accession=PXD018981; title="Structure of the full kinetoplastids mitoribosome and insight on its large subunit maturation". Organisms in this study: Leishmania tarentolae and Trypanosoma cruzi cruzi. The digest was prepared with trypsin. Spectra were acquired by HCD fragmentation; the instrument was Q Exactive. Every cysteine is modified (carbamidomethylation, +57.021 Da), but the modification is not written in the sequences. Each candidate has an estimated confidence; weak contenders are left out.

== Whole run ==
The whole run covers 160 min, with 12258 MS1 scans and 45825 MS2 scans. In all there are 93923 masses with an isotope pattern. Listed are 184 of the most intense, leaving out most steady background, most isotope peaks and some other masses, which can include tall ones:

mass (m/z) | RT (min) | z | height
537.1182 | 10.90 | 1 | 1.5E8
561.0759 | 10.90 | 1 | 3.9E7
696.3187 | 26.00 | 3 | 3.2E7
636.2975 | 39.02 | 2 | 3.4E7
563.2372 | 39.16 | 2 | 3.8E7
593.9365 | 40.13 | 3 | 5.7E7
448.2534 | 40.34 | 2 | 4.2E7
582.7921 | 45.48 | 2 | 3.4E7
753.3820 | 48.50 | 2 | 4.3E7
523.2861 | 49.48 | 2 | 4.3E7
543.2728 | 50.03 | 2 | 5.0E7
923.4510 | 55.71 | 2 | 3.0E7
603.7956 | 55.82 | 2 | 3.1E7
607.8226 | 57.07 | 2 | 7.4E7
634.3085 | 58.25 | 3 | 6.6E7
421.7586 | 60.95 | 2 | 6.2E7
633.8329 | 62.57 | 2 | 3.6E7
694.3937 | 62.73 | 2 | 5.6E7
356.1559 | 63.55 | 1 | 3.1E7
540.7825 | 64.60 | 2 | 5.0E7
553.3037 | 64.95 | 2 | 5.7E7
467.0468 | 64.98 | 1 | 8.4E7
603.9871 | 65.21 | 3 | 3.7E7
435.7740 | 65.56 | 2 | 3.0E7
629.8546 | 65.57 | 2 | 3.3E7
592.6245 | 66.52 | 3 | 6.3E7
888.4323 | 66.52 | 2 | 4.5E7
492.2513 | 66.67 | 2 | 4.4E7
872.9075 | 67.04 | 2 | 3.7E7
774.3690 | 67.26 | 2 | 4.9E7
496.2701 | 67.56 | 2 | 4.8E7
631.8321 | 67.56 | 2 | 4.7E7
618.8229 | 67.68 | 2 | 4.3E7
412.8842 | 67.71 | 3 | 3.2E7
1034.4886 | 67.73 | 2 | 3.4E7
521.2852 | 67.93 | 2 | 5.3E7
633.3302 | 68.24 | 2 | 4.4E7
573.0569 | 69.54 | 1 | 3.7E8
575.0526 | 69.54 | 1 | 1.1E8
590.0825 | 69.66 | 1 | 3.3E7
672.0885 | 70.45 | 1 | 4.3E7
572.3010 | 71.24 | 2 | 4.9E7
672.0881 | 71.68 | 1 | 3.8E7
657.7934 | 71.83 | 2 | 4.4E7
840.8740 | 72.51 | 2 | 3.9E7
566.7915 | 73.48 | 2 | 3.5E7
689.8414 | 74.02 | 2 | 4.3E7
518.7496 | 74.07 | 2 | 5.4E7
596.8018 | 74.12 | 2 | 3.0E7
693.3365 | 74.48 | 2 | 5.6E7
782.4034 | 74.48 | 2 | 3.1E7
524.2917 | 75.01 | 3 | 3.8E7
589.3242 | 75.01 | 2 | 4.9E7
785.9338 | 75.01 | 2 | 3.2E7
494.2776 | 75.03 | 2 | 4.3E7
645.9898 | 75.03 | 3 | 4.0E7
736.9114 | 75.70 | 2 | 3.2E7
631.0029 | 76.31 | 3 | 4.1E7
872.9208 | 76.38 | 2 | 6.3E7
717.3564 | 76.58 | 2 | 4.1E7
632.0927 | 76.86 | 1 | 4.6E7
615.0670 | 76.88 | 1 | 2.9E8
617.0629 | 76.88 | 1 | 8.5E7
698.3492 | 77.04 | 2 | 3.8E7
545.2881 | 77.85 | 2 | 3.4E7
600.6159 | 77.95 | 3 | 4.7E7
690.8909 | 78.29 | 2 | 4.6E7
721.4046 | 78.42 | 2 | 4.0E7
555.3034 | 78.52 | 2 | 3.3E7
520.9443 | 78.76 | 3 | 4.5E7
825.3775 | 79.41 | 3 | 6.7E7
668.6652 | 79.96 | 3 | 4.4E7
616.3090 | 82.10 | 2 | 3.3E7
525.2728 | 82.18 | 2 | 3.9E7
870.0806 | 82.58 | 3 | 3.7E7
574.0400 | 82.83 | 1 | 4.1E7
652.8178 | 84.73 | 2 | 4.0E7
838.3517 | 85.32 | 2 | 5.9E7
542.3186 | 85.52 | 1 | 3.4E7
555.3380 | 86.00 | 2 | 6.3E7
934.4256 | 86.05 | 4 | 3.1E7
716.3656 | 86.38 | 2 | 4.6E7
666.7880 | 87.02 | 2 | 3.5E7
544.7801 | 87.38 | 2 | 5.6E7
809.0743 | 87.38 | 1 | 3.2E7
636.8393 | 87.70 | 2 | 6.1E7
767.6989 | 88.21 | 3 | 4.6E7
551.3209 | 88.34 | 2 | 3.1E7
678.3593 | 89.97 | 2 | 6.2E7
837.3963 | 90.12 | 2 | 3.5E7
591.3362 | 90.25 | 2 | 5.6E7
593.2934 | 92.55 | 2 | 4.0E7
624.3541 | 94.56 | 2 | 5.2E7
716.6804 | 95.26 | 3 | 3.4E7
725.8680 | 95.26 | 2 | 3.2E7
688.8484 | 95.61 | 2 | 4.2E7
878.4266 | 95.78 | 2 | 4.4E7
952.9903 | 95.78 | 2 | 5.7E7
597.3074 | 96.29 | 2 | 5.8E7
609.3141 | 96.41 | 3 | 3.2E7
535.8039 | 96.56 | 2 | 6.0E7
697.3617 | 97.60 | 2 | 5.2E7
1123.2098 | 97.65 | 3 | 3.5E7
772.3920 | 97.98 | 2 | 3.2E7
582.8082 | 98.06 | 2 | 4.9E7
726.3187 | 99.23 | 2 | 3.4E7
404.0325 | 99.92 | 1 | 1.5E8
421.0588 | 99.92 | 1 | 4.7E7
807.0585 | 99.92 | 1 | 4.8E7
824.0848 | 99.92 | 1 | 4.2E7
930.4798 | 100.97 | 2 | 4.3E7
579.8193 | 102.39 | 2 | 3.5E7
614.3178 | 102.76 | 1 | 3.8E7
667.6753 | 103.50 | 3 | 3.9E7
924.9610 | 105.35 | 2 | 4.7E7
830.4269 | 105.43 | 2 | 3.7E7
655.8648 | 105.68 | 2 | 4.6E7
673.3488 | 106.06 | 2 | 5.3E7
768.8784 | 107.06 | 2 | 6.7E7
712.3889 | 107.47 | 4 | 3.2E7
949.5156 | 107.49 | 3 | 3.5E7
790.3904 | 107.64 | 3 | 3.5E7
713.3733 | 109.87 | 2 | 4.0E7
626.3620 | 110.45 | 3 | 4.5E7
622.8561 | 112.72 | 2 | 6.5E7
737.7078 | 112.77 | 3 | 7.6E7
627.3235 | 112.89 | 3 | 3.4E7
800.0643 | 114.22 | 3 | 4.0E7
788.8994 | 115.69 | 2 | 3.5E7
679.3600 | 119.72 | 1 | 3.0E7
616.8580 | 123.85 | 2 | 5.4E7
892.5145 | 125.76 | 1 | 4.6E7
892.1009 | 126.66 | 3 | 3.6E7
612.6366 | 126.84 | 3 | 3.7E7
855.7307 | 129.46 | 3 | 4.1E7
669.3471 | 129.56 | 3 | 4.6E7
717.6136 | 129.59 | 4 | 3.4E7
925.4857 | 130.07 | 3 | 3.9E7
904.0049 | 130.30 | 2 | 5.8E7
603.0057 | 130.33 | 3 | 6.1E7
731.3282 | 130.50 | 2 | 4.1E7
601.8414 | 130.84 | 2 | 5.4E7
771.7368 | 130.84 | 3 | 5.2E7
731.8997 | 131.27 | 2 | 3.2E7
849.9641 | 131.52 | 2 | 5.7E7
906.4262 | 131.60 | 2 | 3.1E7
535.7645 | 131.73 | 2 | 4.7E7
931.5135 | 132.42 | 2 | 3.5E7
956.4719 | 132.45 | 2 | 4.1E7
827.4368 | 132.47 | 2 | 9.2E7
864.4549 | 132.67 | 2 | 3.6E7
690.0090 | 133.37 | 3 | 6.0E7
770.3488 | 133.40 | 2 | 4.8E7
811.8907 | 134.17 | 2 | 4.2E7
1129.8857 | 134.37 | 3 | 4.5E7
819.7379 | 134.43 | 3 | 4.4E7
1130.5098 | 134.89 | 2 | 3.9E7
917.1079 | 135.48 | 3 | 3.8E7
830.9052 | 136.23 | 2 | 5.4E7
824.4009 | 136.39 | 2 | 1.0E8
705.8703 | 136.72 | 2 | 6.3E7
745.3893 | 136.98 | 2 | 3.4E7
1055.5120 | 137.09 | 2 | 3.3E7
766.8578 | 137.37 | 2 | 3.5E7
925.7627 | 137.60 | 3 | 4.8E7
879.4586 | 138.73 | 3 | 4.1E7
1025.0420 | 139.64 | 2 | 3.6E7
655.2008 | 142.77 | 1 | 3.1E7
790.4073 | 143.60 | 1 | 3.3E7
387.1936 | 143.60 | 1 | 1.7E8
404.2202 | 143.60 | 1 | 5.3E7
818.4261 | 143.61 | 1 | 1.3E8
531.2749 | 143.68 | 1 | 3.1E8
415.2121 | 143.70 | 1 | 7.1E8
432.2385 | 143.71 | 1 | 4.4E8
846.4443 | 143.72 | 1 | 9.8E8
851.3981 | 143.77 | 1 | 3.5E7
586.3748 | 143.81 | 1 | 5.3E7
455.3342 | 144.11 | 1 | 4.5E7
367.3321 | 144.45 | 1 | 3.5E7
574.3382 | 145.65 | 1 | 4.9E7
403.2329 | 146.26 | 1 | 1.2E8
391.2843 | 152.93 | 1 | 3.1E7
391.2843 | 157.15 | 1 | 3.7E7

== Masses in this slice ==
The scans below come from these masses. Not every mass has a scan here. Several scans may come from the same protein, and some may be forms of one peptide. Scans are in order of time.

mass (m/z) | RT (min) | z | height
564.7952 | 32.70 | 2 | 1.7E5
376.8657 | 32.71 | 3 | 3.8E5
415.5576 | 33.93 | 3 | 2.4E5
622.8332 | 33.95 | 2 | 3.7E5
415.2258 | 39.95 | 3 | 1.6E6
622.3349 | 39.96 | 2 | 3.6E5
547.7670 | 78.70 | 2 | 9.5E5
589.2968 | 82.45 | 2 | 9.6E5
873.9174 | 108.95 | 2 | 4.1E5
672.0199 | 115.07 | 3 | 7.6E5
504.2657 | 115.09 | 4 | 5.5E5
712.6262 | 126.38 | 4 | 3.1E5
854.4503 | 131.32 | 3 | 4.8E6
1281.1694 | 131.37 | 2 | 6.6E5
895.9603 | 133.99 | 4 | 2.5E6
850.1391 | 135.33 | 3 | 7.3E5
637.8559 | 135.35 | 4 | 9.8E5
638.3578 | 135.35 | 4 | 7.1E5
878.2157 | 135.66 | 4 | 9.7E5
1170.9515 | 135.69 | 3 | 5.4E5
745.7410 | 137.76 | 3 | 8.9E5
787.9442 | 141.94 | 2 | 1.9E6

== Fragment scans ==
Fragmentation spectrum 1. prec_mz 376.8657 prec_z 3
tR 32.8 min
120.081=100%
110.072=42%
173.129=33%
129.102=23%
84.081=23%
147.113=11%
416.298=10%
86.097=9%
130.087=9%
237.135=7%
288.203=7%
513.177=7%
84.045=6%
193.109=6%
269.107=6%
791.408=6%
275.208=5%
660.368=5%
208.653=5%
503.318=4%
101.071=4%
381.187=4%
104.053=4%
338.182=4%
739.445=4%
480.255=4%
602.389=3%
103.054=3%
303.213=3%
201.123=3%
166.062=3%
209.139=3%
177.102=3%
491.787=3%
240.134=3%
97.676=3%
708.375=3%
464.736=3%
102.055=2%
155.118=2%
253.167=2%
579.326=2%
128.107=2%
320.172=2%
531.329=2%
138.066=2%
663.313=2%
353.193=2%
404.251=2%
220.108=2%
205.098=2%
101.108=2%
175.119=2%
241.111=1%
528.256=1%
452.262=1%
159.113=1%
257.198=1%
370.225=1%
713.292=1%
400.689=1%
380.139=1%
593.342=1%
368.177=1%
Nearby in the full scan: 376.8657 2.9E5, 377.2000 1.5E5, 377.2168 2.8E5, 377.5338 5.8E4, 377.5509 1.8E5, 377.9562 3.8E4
Fragment annotation: [(110.072, "H immonium"), (173.129, "a2"), (129.102, "y1-H2O"), (84.081, "K-NH3 immonium"), (147.113, "y1"), (416.298, "y3"), (86.097, "L/I immonium"), (130.087, "y1-NH3"), (513.177, "internal HMED"), (84.045, "E-H2O immonium"), (791.408, "y6"), (660.368, "y5"), (208.653, "y3++"), (104.053, "M immonium"), (338.182, "b3"), (303.213, "y2"), (201.123, "b2"), (464.736, "y7++"), (102.055, "E immonium"), (320.172, "b3-H2O"), (531.329, "y4"), (101.108, "K immonium"), (713.292, "b6"), (368.177, "internal VHM")]
Possible identities:
* TVHMEDIRK	0.99
Likely co-fragmented peptide: FGSVHVVEKK, charge 3, m/z 377.22; its peaks: b2 205.098, y2 275.208, y3 404.251, y4 503.318, b5 528.256, y5 602.389, y6 739.445

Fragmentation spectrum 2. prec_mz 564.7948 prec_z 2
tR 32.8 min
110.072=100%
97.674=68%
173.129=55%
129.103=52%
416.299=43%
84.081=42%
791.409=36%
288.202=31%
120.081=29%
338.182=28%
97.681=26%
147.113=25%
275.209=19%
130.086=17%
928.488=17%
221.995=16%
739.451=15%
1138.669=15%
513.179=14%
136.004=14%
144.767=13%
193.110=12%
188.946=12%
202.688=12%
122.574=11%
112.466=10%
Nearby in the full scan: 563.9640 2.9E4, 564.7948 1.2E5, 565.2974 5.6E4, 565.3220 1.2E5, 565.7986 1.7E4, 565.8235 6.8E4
Same neutral mass as scan 1, at another charge and at about the same time. Recurring here: that scan's b3, y1, y3 and y6.
Fragment annotation: [(110.072, "H immonium"), (173.129, "a2"), (129.103, "y1-H2O"), (416.299, "y3"), (84.081, "K-NH3 immonium"), (791.409, "y6"), (338.182, "b3"), (147.113, "y1"), (130.086, "y1-NH3"), (513.179, "internal HMED")]
Possible identities:
* TVHMEDIRK	0.90

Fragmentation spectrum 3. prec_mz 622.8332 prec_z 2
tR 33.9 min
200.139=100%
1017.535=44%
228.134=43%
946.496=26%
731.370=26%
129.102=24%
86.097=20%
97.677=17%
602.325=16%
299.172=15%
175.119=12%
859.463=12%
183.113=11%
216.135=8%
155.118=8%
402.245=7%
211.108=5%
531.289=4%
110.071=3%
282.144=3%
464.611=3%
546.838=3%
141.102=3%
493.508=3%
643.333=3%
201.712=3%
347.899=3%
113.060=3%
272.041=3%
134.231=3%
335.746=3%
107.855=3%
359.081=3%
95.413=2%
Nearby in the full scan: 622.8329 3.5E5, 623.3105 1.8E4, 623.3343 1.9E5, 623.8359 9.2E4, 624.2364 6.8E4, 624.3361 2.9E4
Fragment annotation: [(200.139, "a2"), (1017.535, "y9"), (228.134, "b2"), (946.496, "y8"), (731.370, "y6"), (86.097, "L/I immonium"), (602.325, "y5"), (299.172, "b3"), (175.119, "y1"), (859.463, "y7"), (216.135, "internal SK"), (402.245, "y3"), (211.108, "b2-NH3"), (531.289, "y4"), (282.144, "b3-NH3")]
Possible identities:
* NIASKEAEVQR	0.99

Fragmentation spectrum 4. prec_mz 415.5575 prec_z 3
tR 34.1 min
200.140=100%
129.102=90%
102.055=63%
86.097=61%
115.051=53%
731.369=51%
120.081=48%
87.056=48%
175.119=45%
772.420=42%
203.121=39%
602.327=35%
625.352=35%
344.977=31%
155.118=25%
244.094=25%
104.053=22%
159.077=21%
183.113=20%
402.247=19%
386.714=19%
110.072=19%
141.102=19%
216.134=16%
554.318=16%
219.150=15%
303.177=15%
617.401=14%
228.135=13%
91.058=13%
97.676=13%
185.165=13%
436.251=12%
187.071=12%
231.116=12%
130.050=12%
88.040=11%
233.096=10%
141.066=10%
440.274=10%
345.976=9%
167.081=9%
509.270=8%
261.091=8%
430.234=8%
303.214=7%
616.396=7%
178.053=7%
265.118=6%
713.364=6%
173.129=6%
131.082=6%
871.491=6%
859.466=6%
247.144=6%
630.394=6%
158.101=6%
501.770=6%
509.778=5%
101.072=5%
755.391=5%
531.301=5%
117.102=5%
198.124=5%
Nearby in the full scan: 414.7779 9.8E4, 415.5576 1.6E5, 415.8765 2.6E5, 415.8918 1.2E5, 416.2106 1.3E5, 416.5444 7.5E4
Same neutral mass as scan 3, at another charge and at about the same time. The peaks in common include that scan's b2, y1, y3, y5, y6 and y7.
Fragment annotation: [(200.140, "a2"), (102.055, "E immonium"), (86.097, "L/I immonium"), (731.369, "y6"), (87.056, "a1"), (175.119, "y1"), (602.327, "y5"), (402.247, "y3"), (303.177, "y2"), (228.135, "b2"), (509.270, "y9++"), (430.234, "y7++"), (713.364, "y6-H2O"), (859.466, "y7"), (101.072, "Q immonium")]
Possible identities:
* NIASKEAEVQR	0.99
Likely co-fragmented peptide: GGEMVFANHKR, charge 3, m/z 415.88; its peaks: b2 115.051, b3 244.094, y2 303.214, y3 440.274, y4 554.318, y5 625.352, y6 772.420, y7 871.491

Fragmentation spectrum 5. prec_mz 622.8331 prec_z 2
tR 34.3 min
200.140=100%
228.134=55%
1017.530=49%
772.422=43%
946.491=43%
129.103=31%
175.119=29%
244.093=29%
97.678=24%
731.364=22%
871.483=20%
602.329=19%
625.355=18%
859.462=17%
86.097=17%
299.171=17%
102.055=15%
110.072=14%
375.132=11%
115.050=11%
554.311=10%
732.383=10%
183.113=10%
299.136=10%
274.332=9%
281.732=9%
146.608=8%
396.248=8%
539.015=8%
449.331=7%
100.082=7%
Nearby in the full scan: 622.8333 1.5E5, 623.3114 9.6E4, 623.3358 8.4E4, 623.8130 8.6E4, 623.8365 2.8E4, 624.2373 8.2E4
Same precursor as scan 3 and at about the same time. Shared peaks include scan 3's b2, b3, y1, y5, y6, y7, y8 and y9.
Fragment annotation: [(200.140, "a2"), (228.134, "b2"), (1017.530, "y9"), (946.491, "y8"), (175.119, "y1"), (731.364, "y6"), (602.329, "y5"), (859.462, "y7"), (86.097, "L/I immonium"), (299.171, "b3"), (102.055, "E immonium")]
Possible identities:
* NIASKEAEVQR	0.99
Likely co-fragmented peptide: GGEMVFANHKR, charge 2, m/z 623.31; its peaks: b2 115.050, b3 244.093, b4 375.132, y4 554.311, y5 625.355, y6 772.422, y7 871.483

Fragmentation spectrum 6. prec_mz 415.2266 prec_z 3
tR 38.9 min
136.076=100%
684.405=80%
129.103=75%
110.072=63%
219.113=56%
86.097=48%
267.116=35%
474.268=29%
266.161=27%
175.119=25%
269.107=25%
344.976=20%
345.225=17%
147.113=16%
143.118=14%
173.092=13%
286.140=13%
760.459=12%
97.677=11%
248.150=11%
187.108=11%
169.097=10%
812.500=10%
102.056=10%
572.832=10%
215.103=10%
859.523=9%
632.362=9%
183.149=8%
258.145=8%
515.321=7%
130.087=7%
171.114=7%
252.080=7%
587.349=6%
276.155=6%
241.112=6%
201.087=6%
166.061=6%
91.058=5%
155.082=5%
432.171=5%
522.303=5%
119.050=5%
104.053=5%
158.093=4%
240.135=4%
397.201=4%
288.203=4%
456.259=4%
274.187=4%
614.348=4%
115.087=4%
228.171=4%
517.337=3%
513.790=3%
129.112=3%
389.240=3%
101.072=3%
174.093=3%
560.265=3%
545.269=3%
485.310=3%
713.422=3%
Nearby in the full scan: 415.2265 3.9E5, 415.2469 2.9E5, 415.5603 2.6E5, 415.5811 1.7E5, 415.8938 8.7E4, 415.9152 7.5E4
Fragment annotation: [(136.076, "Y immonium"), (684.405, "y6"), (110.072, "H immonium"), (86.097, "L/I immonium"), (267.116, "a2"), (474.268, "y4"), (266.161, "internal HK"), (175.119, "y1"), (269.107, "internal MH"), (345.225, "y3"), (143.118, "internal AV-CO"), (173.092, "internal EA-CO"), (812.500, "y7"), (102.056, "E immonium"), (171.114, "internal AV"), (587.349, "y5"), (241.112, "internal MH-CO"), (201.087, "internal EA"), (432.171, "b3"), (104.053, "M immonium"), (158.093, "y1-NH3"), (397.201, "internal MHK"), (456.259, "y4-H2O"), (274.187, "y2"), (129.112, "R immonium"), (560.265, "b4")]
Possible identities:
* YMHKPIEAVR	0.99
Likely co-fragmented peptide: VDGIVKDKIEK, charge 3, m/z 415.25; its peaks: y1 147.113, b2 215.103, y2 276.155, y3 389.240, y4 517.337, y5 632.362, y6 760.459, y7 859.523

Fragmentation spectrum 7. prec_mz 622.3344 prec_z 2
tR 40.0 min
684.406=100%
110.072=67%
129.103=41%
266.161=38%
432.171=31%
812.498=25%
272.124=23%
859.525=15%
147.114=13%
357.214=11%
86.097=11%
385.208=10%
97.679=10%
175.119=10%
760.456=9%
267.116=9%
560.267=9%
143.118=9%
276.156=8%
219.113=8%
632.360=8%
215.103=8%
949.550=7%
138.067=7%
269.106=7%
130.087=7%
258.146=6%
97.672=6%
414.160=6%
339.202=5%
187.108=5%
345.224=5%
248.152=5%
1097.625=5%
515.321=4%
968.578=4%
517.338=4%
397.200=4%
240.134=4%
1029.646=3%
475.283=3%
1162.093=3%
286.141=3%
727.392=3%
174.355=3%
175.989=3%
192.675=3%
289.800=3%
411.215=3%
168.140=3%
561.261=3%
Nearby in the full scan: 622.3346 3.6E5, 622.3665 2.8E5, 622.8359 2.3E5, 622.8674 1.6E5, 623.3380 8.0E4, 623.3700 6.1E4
The same neutral mass as scan 6, at another charge. Shared peaks include scan 6's b3, b4, y1, y3, y6 and y7.
Fragment annotation: [(684.406, "y6"), (110.072, "H immonium"), (266.161, "internal HK"), (432.171, "b3"), (812.498, "y7"), (86.097, "L/I immonium"), (175.119, "y1"), (267.116, "a2"), (560.267, "b4"), (949.550, "y8"), (269.106, "internal MH"), (414.160, "b3-H2O"), (345.224, "y3"), (397.200, "internal MHK"), (475.283, "y8++")]
Possible identities:
* YMHKPIEAVR	0.99
Likely co-fragmented peptide: VDGIVKDKIEK, charge 2, m/z 622.37; its peaks: y1 147.114, b2 215.103, b3 272.124, y2 276.156, b4 385.208, y4 517.338, y5 632.360, y6 760.456, y7 859.525, b9 968.578, b10 1097.625

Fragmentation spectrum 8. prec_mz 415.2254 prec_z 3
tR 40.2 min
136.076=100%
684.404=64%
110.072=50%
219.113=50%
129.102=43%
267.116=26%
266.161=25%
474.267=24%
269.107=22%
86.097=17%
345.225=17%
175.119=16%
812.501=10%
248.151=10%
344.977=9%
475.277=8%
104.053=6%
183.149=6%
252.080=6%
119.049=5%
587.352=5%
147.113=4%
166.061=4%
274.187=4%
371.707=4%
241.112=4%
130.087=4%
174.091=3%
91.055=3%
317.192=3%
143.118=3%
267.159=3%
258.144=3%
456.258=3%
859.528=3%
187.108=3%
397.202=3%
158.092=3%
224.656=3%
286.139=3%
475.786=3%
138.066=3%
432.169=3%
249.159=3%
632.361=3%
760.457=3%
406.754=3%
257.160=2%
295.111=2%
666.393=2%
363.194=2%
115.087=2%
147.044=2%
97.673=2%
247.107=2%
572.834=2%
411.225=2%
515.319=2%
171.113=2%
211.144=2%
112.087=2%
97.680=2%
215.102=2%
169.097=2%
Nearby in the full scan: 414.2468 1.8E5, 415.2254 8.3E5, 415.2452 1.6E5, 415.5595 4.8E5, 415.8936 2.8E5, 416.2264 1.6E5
The same neutral mass as scan 7, in a different charge state and at about the same time. Recurring here: that scan's b3, y1, y3, y6 and y7.
Fragment annotation: [(136.076, "Y immonium"), (684.404, "y6"), (110.072, "H immonium"), (267.116, "a2"), (266.161, "internal HK"), (474.267, "y4"), (269.107, "internal MH"), (86.097, "L/I immonium"), (345.225, "y3"), (175.119, "y1"), (812.501, "y7"), (104.053, "M immonium"), (183.149, "internal PI-CO"), (587.352, "y5"), (274.187, "y2"), (241.112, "internal MH-CO"), (317.192, "y8+++"), (143.118, "internal AV-CO"), (456.258, "y4-H2O"), (397.202, "internal MHK"), (158.092, "y1-NH3"), (432.169, "b3"), (406.754, "y7++"), (257.160, "y2-NH3"), (295.111, "b2"), (666.393, "y6-H2O"), (411.225, "internal PIEA"), (171.113, "internal AV"), (211.144, "internal PI"), (112.087, "R-NH3 immonium")]
Possible identities:
* YMHKPIEAVR	0.99

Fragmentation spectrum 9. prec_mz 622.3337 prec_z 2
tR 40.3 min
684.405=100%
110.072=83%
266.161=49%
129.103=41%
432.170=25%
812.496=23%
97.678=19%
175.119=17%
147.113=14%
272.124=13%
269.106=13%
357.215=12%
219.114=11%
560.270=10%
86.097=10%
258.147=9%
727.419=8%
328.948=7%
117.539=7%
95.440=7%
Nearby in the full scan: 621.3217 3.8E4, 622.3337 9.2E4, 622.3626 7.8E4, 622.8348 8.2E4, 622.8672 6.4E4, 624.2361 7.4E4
The same precursor as scan 7 and at about the same time. Shared peaks include scan 7's b3, b4, y1, y6 and y7.
Fragment annotation: [(684.405, "y6"), (110.072, "H immonium"), (266.161, "internal HK"), (432.170, "b3"), (812.496, "y7"), (175.119, "y1"), (269.106, "internal MH"), (560.270, "b4"), (86.097, "L/I immonium")]
Possible identities:
* YMHKPIEAVR	0.90

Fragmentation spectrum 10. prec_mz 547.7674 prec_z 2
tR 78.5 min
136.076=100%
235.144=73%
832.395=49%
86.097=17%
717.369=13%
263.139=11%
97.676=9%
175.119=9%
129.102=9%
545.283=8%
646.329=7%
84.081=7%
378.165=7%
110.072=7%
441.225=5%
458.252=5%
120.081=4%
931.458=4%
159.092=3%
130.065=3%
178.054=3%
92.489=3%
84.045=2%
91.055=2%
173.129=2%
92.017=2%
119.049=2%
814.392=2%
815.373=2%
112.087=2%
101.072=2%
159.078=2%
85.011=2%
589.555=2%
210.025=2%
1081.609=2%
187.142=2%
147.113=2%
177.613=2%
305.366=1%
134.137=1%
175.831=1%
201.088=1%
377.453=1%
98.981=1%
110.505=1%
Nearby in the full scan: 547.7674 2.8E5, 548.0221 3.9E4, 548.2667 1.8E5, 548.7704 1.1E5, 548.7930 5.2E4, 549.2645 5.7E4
Fragment annotation: [(136.076, "Y immonium"), (235.144, "a2"), (832.395, "y7"), (717.369, "y6"), (263.139, "b2"), (175.119, "y1"), (545.283, "y4"), (646.329, "y5"), (378.165, "b3"), (441.225, "y3-NH3"), (458.252, "y3"), (931.458, "y8"), (159.092, "W immonium"), (814.392, "y7-H2O"), (815.373, "y7-NH3"), (112.087, "R-NH3 immonium")]
Possible identities:
* YVDATSPWR	0.99

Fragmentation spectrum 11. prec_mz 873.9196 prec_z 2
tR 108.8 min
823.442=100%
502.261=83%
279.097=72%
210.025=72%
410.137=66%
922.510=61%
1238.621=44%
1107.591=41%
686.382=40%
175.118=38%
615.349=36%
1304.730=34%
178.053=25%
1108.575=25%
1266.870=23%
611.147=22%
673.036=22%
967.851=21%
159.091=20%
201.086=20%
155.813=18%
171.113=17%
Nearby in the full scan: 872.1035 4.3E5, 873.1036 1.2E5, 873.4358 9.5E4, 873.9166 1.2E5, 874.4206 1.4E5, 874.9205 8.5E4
Fragment annotation: [(823.442, "y7"), (502.261, "y4"), (279.097, "b2"), (410.137, "b3"), (922.510, "y8"), (1238.621, "y11"), (1107.591, "y10"), (686.382, "y6"), (175.118, "y1"), (615.349, "y5"), (171.113, "internal AV")]
Possible identities:
* YDMVMNAVHALPTER	0.99

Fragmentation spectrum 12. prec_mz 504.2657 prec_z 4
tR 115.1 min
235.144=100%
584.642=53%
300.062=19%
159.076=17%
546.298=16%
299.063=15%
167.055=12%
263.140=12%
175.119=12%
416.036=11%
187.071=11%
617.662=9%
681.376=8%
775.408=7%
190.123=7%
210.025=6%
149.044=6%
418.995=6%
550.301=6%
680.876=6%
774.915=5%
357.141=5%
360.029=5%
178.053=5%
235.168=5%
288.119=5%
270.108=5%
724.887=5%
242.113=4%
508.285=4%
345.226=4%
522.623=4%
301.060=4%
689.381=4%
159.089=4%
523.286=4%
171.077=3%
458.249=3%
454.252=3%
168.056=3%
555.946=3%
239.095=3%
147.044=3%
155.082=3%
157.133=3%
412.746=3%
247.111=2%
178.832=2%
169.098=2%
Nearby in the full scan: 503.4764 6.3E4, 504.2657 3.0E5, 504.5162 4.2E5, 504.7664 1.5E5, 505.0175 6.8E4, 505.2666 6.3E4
Fragment annotation: [(235.144, "a2"), (584.642, "y14+++"), (159.076, "internal DA-CO"), (546.298, "y13+++"), (263.140, "b2"), (175.119, "y1"), (187.071, "internal DA"), (617.662, "y15+++"), (681.376, "y10-NH3++ isotope"), (680.876, "y10-NH3++"), (774.915, "y12-NH3++"), (288.119, "internal DAT"), (270.108, "internal DAT-H2O"), (522.623, "y12+++"), (689.381, "y10++"), (159.089, "W immonium"), (458.249, "y3"), (412.746, "y6++")]
Possible identities:
* YVDATSPWRNPLRWPR	0.99

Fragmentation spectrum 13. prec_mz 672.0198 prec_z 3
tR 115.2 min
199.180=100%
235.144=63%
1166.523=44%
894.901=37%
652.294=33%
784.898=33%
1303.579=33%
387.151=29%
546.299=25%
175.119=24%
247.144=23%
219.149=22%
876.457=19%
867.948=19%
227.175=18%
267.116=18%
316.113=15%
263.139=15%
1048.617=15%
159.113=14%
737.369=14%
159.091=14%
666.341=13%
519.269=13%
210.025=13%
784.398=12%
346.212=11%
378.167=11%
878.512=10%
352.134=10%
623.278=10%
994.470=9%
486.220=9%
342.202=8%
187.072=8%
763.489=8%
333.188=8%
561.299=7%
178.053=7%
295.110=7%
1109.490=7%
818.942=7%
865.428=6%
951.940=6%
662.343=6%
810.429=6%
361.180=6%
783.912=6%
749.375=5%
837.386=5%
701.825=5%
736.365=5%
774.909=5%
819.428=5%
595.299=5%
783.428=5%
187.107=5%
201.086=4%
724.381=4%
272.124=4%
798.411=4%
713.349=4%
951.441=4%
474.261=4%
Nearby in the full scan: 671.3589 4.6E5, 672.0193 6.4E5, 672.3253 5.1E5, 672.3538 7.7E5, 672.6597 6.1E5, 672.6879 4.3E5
The same neutral mass as scan 12, in a different charge state and at about the same time. The peaks in common include scan 12's b2, y1 and y13+++.
Fragment annotation: [(235.144, "a2"), (546.299, "y13+++"), (175.119, "y1"), (876.457, "y14++"), (867.948, "y14-NH3++"), (263.139, "b2"), (159.091, "W immonium"), (666.341, "precursor-NH3+++"), (378.167, "b3"), (818.942, "y13++"), (810.429, "y13-NH3++"), (774.909, "y12-NH3++"), (783.428, "y12++")]
Possible identities:
* YVDATSPWRNPLRWPR	0.90
Likely co-fragmented peptide: LIDAEAVHGDEQAFWSAR, charge 3, m/z 672.33; its peaks: b2 227.175, y3 333.188, b3 342.202, y4 519.269, y6 737.369, y7 865.428, y8 994.470, y10 1166.523, y11 1303.579

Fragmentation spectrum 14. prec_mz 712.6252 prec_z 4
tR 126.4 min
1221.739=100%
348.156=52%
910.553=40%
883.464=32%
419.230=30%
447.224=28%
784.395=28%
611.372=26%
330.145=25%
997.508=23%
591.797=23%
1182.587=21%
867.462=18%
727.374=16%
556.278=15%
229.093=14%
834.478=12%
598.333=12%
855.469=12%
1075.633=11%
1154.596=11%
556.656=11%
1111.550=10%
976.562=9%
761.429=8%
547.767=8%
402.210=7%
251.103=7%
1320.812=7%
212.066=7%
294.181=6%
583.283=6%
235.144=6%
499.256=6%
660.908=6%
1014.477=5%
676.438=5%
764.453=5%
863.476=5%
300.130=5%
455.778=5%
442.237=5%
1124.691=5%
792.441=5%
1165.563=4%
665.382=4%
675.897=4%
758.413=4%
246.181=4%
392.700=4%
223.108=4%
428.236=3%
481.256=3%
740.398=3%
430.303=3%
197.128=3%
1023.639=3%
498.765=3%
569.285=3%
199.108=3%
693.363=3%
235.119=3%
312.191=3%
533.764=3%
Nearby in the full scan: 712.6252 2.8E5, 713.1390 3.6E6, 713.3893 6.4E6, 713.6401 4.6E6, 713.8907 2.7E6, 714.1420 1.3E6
Fragment annotation: [(1182.587, "y23-NH3++"), (867.462, "y17++"), (761.429, "y15++"), (1014.477, "b10"), (675.897, "y13++")]
Possible identities:
* HVASAMNVGFVPDGNPATPLVALAGRER as its M+1 isotope	0.35

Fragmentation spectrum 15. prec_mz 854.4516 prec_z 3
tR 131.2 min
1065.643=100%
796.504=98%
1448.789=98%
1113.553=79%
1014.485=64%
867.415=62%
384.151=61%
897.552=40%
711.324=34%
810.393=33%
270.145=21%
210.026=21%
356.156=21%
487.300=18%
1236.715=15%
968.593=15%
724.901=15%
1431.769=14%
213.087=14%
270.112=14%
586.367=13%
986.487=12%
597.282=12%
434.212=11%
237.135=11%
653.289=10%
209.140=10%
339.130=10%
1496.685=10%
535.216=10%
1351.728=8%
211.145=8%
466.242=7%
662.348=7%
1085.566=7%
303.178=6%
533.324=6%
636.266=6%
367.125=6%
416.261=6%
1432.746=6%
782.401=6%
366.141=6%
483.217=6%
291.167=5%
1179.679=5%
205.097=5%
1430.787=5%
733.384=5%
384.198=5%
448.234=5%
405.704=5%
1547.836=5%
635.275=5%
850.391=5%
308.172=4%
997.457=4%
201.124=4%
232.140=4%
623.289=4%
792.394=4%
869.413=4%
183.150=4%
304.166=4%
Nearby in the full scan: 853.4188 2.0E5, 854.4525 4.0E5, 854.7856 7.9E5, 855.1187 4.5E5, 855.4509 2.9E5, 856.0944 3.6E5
Fragment annotation: [(1065.643, "y11"), (796.504, "y8"), (1448.789, "y15"), (1113.553, "b11"), (1014.485, "b10"), (867.415, "b9"), (384.151, "internal PDGN"), (897.552, "y9"), (711.324, "b7"), (810.393, "b8"), (270.145, "internal PAT"), (487.300, "y5"), (1236.715, "y13"), (968.593, "y10"), (724.901, "y15++"), (1431.769, "y15-NH3"), (213.087, "internal PD"), (586.367, "y6"), (986.487, "a10"), (597.282, "b6"), (434.212, "b9++"), (237.135, "b2"), (209.140, "a2"), (1496.685, "b15"), (1351.728, "y14"), (211.145, "internal PL"), (466.242, "b5"), (303.178, "y3"), (533.324, "y11++"), (416.261, "y4"), (782.401, "a8"), (1179.679, "y12"), (205.097, "internal GF"), (1430.787, "y15-H2O"), (448.234, "b5-H2O"), (405.704, "b8++"), (850.391, "b9-NH3"), (308.172, "b3"), (997.457, "b10-NH3"), (232.140, "y2"), (183.150, "internal PL-CO"), (304.166, "internal VGF")]
Possible identities:
* HVASAMNVGFVPDGNPATPLVALAGR	0.99

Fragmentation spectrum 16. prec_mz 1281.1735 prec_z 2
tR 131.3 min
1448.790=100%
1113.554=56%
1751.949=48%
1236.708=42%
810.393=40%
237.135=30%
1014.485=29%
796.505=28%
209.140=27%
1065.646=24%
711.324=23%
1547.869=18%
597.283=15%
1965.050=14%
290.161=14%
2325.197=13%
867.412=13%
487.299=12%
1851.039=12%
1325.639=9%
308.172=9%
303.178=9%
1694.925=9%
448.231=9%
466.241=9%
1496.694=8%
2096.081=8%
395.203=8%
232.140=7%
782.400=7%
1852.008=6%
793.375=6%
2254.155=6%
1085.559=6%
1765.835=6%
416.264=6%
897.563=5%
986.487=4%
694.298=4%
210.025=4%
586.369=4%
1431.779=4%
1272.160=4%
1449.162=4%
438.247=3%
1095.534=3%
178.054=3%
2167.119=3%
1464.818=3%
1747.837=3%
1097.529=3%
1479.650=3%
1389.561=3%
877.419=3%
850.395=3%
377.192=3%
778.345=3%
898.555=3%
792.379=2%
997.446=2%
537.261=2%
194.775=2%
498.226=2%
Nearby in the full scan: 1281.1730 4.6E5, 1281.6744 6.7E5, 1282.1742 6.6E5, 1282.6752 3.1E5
The same neutral mass as scan 15, in a different charge state and at about the same time. Recurring here: scan 15's y4, y5, y6, y8, y9, y11, y13 and y15.
Fragment annotation: [(1448.790, "y15"), (1113.554, "b11"), (1751.949, "y18"), (1236.708, "y13"), (810.393, "b8"), (237.135, "b2"), (1014.485, "b10"), (796.505, "y8"), (209.140, "a2"), (1065.646, "y11"), (711.324, "b7"), (1547.869, "y16"), (597.283, "b6"), (1965.050, "y20"), (290.161, "b3-H2O"), (2325.197, "y24"), (867.412, "b9"), (487.299, "y5"), (1325.639, "b13"), (308.172, "b3"), (303.178, "y3"), (1694.925, "y17"), (448.231, "b5-H2O"), (466.241, "b5"), (1496.694, "b15"), (2096.081, "y21"), (395.203, "b4"), (232.140, "y2"), (782.400, "a8"), (793.375, "b8-NH3"), (2254.155, "y23"), (1085.559, "a11"), (1765.835, "b18"), (416.264, "y4"), (897.563, "y9"), (986.487, "a10"), (694.298, "b7-NH3"), (586.369, "y6"), (1272.160, "precursor-H2O++"), (438.247, "a5"), (1095.534, "b11-H2O"), (2167.119, "y22"), (1747.837, "b18-H2O"), (850.395, "b9-NH3"), (377.192, "b4-H2O"), (792.379, "b8-H2O"), (997.446, "b10-NH3")]
Possible identities:
* HVASAMNVGFVPDGNPATPLVALAGR	0.99

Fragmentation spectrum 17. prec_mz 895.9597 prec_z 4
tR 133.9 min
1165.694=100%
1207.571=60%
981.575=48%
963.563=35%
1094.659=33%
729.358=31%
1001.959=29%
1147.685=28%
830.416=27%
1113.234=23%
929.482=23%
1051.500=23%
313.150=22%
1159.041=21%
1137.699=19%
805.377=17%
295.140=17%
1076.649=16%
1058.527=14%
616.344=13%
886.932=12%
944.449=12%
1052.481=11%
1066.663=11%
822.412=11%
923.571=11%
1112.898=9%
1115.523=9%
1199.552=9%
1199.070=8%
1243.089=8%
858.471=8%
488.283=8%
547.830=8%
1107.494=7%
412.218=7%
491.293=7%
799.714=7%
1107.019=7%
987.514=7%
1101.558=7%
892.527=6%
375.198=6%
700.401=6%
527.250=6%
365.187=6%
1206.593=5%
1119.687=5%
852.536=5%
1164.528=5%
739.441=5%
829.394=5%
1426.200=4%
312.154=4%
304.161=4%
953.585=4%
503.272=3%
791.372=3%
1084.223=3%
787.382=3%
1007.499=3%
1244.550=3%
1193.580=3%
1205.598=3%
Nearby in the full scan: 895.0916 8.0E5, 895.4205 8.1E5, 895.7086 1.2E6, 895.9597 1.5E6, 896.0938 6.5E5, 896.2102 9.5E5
Fragment annotation: [(1165.694, "b11"), (1207.571, "y20++"), (981.575, "b9"), (963.563, "b9-H2O"), (1094.659, "b10"), (1001.959, "y16++"), (1147.685, "b11-H2O"), (1113.234, "y29+++ isotope"), (1051.500, "y17++"), (313.150, "internal PSQ"), (1159.041, "y19++"), (1137.699, "a11"), (805.377, "y20+++"), (295.140, "internal PSQ-H2O"), (1076.649, "b10-H2O"), (616.344, "y5"), (886.932, "y14++"), (944.449, "y15++"), (1066.663, "a10"), (822.412, "y13++"), (1112.898, "y29+++"), (1115.523, "y18++"), (1199.070, "y20-NH3++"), (1243.089, "y21++"), (858.471, "y7"), (488.283, "y4"), (547.830, "b10++"), (412.218, "internal PSQV"), (491.293, "b9++"), (1107.019, "y18-NH3++"), (987.514, "y8"), (1101.558, "y9"), (892.527, "b8-H2O"), (375.198, "y3"), (700.401, "b6"), (527.250, "internal PSQVD"), (312.154, "b3-H2O"), (304.161, "y2"), (953.585, "a9")]
Possible identities:
* ELSTIRPLAIAPSQVDDEAREWNEEIQLAER as its M+2 isotope	0.99

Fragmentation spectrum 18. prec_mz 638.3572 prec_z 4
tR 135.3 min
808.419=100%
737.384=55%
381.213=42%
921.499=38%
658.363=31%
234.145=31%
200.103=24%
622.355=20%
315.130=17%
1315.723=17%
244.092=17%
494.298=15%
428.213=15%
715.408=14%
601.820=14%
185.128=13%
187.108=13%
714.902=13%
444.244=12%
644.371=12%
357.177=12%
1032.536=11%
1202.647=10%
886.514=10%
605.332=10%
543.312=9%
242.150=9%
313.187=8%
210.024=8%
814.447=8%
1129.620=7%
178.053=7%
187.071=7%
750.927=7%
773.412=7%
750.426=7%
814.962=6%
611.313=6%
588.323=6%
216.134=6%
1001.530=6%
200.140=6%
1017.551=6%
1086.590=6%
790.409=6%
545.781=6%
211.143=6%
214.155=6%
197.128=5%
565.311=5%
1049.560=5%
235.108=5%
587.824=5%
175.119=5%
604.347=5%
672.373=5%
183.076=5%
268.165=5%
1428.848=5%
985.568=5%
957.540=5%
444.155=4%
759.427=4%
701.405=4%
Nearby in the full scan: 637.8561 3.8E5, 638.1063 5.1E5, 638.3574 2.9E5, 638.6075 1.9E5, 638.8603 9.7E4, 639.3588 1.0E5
Fragment annotation: [(808.419, "y7"), (737.384, "y6"), (381.213, "y3"), (921.499, "y8"), (658.363, "b12++"), (234.145, "y2"), (200.103, "internal AQ"), (622.355, "y5"), (315.130, "internal ADQ"), (1315.723, "b12"), (244.092, "internal DQ"), (494.298, "y4"), (428.213, "internal QLAD"), (715.408, "b13++ isotope"), (601.820, "b11++"), (185.128, "internal IA"), (187.108, "b2"), (714.902, "b13++"), (444.244, "b4"), (357.177, "internal DQI"), (1032.536, "y9-NH3"), (1202.647, "b11"), (605.332, "y5-NH3"), (543.312, "b5"), (242.150, "internal QL"), (313.187, "internal IAQ"), (814.447, "b15++"), (187.071, "internal AD"), (750.927, "b14++ isotope"), (750.426, "b14++"), (216.134, "y2-H2O"), (790.409, "y7-H2O"), (214.155, "internal QL-CO"), (1049.560, "y9"), (235.108, "internal FS"), (604.347, "y5-H2O")]
Possible identities:
* SVKEVTSSRDLIIAQLADQIFSK as its M+2 isotope	0.99

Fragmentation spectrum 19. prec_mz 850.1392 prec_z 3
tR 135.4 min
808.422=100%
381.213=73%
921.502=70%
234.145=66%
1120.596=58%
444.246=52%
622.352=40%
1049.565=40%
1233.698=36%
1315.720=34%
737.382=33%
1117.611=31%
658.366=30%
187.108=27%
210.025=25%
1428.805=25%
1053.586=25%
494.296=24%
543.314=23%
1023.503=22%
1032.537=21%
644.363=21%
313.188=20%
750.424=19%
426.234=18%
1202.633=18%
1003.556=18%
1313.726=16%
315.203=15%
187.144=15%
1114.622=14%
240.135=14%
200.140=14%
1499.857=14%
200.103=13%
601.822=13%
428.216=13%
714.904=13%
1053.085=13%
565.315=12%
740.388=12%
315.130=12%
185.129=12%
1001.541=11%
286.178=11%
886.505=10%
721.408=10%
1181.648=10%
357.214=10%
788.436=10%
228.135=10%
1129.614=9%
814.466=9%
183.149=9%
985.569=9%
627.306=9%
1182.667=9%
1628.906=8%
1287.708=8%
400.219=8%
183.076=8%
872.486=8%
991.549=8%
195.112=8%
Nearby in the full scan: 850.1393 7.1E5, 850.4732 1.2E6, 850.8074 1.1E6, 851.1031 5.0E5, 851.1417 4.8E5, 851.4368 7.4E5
Fragment annotation: [(808.422, "y7"), (381.213, "y3"), (921.502, "y8"), (234.145, "y2"), (1120.596, "y10"), (444.246, "b4"), (622.352, "y5"), (1049.565, "y9"), (1233.698, "y11"), (1315.720, "b12"), (737.382, "y6"), (1117.611, "y20++"), (658.366, "b12++"), (187.108, "b2"), (1428.805, "b13"), (1053.586, "y19++ isotope"), (494.296, "y4"), (543.314, "b5"), (1032.537, "y9-NH3"), (644.363, "b6"), (313.188, "internal IAQ"), (750.424, "b14++"), (426.234, "b4-H2O"), (1202.633, "b11"), (1003.556, "y18++"), (315.203, "b3"), (1499.857, "b14"), (200.103, "internal AQ"), (601.822, "b11++"), (428.216, "internal QLAD"), (714.904, "b13++"), (1053.085, "y19++"), (315.130, "internal ADQ"), (185.129, "internal IA"), (1181.648, "y21++"), (357.214, "internal VKE"), (814.466, "b15++")]
Possible identities:
* SVKEVTSSRDLIIAQLADQIFSK	0.99

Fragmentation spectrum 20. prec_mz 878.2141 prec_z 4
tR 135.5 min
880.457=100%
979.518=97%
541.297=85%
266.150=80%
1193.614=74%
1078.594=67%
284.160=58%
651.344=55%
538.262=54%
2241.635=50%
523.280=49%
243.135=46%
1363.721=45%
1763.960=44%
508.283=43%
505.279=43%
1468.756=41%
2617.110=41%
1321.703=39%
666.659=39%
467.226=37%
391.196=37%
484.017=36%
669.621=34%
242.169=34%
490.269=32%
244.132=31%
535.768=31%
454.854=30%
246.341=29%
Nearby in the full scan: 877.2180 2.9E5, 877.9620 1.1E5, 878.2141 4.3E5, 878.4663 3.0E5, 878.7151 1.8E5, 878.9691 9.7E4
Fragment annotation: [(880.457, "y7"), (979.518, "y8"), (541.297, "internal PSVGSL"), (266.150, "internal PSV-H2O"), (1193.614, "y10"), (1078.594, "y9"), (284.160, "internal PSV"), (651.344, "y5"), (538.262, "y4"), (523.280, "y13+++"), (243.135, "b2"), (1363.721, "y24++"), (1763.960, "y15"), (508.283, "b5-H2O"), (1468.756, "y12"), (1321.703, "y11"), (467.226, "y3"), (391.196, "internal FKD"), (490.269, "y8++")]
Possible identities:
* EIPSVGSLPDNTSPTHIPVVFKDVVTQIAYER as its M+1 isotope	0.90

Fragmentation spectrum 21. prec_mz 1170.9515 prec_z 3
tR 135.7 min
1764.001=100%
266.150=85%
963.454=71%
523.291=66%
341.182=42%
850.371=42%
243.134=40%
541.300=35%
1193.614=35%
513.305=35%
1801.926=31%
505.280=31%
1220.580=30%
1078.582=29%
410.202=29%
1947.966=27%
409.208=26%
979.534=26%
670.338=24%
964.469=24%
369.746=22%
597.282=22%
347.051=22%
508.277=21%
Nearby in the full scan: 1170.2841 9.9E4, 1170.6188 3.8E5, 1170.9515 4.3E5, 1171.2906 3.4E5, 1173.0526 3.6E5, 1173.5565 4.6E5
Fragment annotation: [(1764.001, "y15"), (341.182, "internal PSVG"), (243.134, "b2"), (541.300, "internal PSVGSL"), (1193.614, "y10"), (1078.582, "y9"), (409.208, "b4-H2O"), (979.534, "y8"), (670.338, "b7"), (508.277, "b5-H2O")]
Possible identities:
* EIPSVGSLPDNTSPTHIPVVFKDVVTQIAYER as its M+2 isotope	0.60

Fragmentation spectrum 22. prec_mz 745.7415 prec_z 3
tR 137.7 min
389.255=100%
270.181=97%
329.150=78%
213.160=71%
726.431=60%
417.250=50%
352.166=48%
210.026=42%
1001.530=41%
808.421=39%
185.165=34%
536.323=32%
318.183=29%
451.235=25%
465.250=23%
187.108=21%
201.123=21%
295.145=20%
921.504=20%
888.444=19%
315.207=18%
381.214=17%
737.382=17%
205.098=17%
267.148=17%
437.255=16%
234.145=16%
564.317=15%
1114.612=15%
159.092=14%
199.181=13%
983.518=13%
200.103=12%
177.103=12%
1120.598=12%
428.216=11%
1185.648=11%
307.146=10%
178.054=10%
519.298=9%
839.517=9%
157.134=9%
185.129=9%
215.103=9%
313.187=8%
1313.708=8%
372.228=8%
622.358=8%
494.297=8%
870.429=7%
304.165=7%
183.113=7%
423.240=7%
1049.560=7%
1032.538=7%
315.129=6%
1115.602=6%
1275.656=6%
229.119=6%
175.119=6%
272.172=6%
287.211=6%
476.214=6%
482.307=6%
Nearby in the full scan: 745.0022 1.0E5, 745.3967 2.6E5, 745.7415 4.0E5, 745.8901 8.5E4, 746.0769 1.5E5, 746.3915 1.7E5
Fragment annotation: [(1001.530, "b9"), (808.421, "y7"), (201.123, "a2"), (921.504, "y8"), (888.444, "b8"), (381.214, "y3"), (737.382, "y6"), (234.145, "y2"), (1114.612, "b10"), (983.518, "b9-H2O"), (1120.598, "y10"), (428.216, "internal QLAD"), (1185.648, "b11"), (313.187, "internal IAQ"), (1313.708, "b12"), (622.358, "y5"), (494.297, "y4"), (870.429, "b8-H2O"), (1049.560, "y9"), (1032.538, "y9-NH3"), (315.129, "internal ADQ"), (229.119, "b2")]
Possible identities:
* EVTSSRDLIIAQLADQIFSK as its M+1 isotope	0.99

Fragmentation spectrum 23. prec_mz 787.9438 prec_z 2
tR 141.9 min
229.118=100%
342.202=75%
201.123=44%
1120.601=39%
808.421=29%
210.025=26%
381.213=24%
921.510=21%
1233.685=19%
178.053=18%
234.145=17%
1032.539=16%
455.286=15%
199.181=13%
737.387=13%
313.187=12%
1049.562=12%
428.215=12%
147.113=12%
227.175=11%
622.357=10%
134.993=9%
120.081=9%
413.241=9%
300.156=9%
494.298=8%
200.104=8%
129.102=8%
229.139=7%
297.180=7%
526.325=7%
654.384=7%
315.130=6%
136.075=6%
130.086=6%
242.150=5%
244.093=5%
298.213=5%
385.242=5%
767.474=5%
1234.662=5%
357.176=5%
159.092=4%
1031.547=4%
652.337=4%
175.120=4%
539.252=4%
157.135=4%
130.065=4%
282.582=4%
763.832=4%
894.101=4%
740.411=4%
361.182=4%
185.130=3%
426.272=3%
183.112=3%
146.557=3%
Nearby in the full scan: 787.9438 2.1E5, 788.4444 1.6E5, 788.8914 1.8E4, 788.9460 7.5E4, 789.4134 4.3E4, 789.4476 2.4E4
Against scan 19, this peptide measures about 973.52 Da lighter. Shared peaks include scan 19's y4, y5, y6, y7, y8, y9, y10 and y11. Moved by the same mass: scan 19's b11 to 229.118 (b2 here), b12 to 342.202 (b3 here), b13 to 455.286 (b4 here), b14 to 526.325 (b5 here).
Fragment annotation: [(229.118, "b2"), (342.202, "b3"), (201.123, "a2"), (1120.601, "y10"), (808.421, "y7"), (381.213, "y3"), (921.510, "y8"), (1233.685, "y11"), (234.145, "y2"), (1032.539, "y9-NH3"), (455.286, "b4"), (199.181, "internal LI-CO"), (737.387, "y6"), (313.187, "internal IAQ"), (1049.562, "y9"), (428.215, "internal QLAD"), (147.113, "y1"), (227.175, "internal LI"), (622.357, "y5"), (120.081, "F immonium"), (300.156, "internal LAD"), (494.298, "y4"), (200.104, "internal AQ"), (129.102, "y1-H2O"), (526.325, "b5"), (654.384, "b6"), (315.130, "internal ADQ"), (130.086, "y1-NH3"), (242.150, "internal QL"), (244.093, "internal DQ"), (298.213, "internal IIA"), (767.474, "b7"), (357.176, "internal DQI"), (1031.547, "y9-H2O"), (157.135, "internal IA-CO"), (185.130, "internal IA"), (426.272, "internal IIAQ")]
Possible identities:
* DLIIAQLADQIFSK	0.99

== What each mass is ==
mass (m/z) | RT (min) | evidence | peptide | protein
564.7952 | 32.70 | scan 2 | TVHMEDIRK | G domain-containing protein (A0A640KT56)
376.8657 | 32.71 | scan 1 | TVHMEDIRK | G domain-containing protein (A0A640KT56)
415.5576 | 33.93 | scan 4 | NIASKEAEVQR | G domain-containing protein (A0A640KT56)
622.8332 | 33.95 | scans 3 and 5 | NIASKEAEVQR | G domain-containing protein (A0A640KT56)
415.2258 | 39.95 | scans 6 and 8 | YMHKPIEAVR | G domain-containing protein (A0A640KT56)
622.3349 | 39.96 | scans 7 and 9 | YMHKPIEAVR | G domain-containing protein (A0A640KT56)
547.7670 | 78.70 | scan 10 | YVDATSPWR | G domain-containing protein (A0A640KT56)
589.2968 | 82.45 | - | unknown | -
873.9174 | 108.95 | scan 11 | YDMVMNAVHALPTER | G domain-containing protein (A0A640KT56)
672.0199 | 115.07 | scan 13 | YVDATSPWRNPLRWPR | G domain-containing protein (A0A640KT56)
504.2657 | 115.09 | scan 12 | YVDATSPWRNPLRWPR | G domain-containing protein (A0A640KT56)
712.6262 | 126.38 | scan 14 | HVASAMNVGFVPDGNPATPLVALAGRER as its M+1 isotope (only a guess) | G domain-containing protein (A0A640KT56), if the peptide is right
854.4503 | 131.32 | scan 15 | HVASAMNVGFVPDGNPATPLVALAGR | G domain-containing protein (A0A640KT56)
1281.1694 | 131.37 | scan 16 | HVASAMNVGFVPDGNPATPLVALAGR | G domain-containing protein (A0A640KT56)
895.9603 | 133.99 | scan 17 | ELSTIRPLAIAPSQVDDEAREWNEEIQLAER as its M+2 isotope | G domain-containing protein (A0A640KT56)
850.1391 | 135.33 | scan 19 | SVKEVTSSRDLIIAQLADQIFSK | G domain-containing protein (A0A640KT56)
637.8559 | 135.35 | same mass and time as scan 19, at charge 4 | SVKEVTSSRDLIIAQLADQIFSK | G domain-containing protein (A0A640KT56)
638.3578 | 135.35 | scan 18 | SVKEVTSSRDLIIAQLADQIFSK as its M+2 isotope | G domain-containing protein (A0A640KT56)
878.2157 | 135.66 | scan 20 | EIPSVGSLPDNTSPTHIPVVFKDVVTQIAYER as its M+1 isotope | G domain-containing protein (A0A640KT56)
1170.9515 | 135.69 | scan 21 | EIPSVGSLPDNTSPTHIPVVFKDVVTQIAYER as its M+2 isotope (uncertain) | G domain-containing protein (A0A640KT56), if the peptide is right
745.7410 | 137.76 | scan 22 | EVTSSRDLIIAQLADQIFSK as its M+1 isotope | G domain-containing protein (A0A640KT56)
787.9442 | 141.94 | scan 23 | DLIIAQLADQIFSK | G domain-containing protein (A0A640KT56)

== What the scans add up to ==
- Scans 1, 2, 3, 4, 5, 6, 7, 8, 9, 10, 11, 12, 13, 15, 16, 17, 18, 19, 20, 22 and 23: 12 peptides of G domain-containing protein (LtaPh_3527800, A0A640KT56). These scans cover residues 27-36, 53-86, 90-115, 240-248, 275-289, 307-337, 414-445 and 458-473 of its 646 residues. Scans 14 and 21 may belong here too.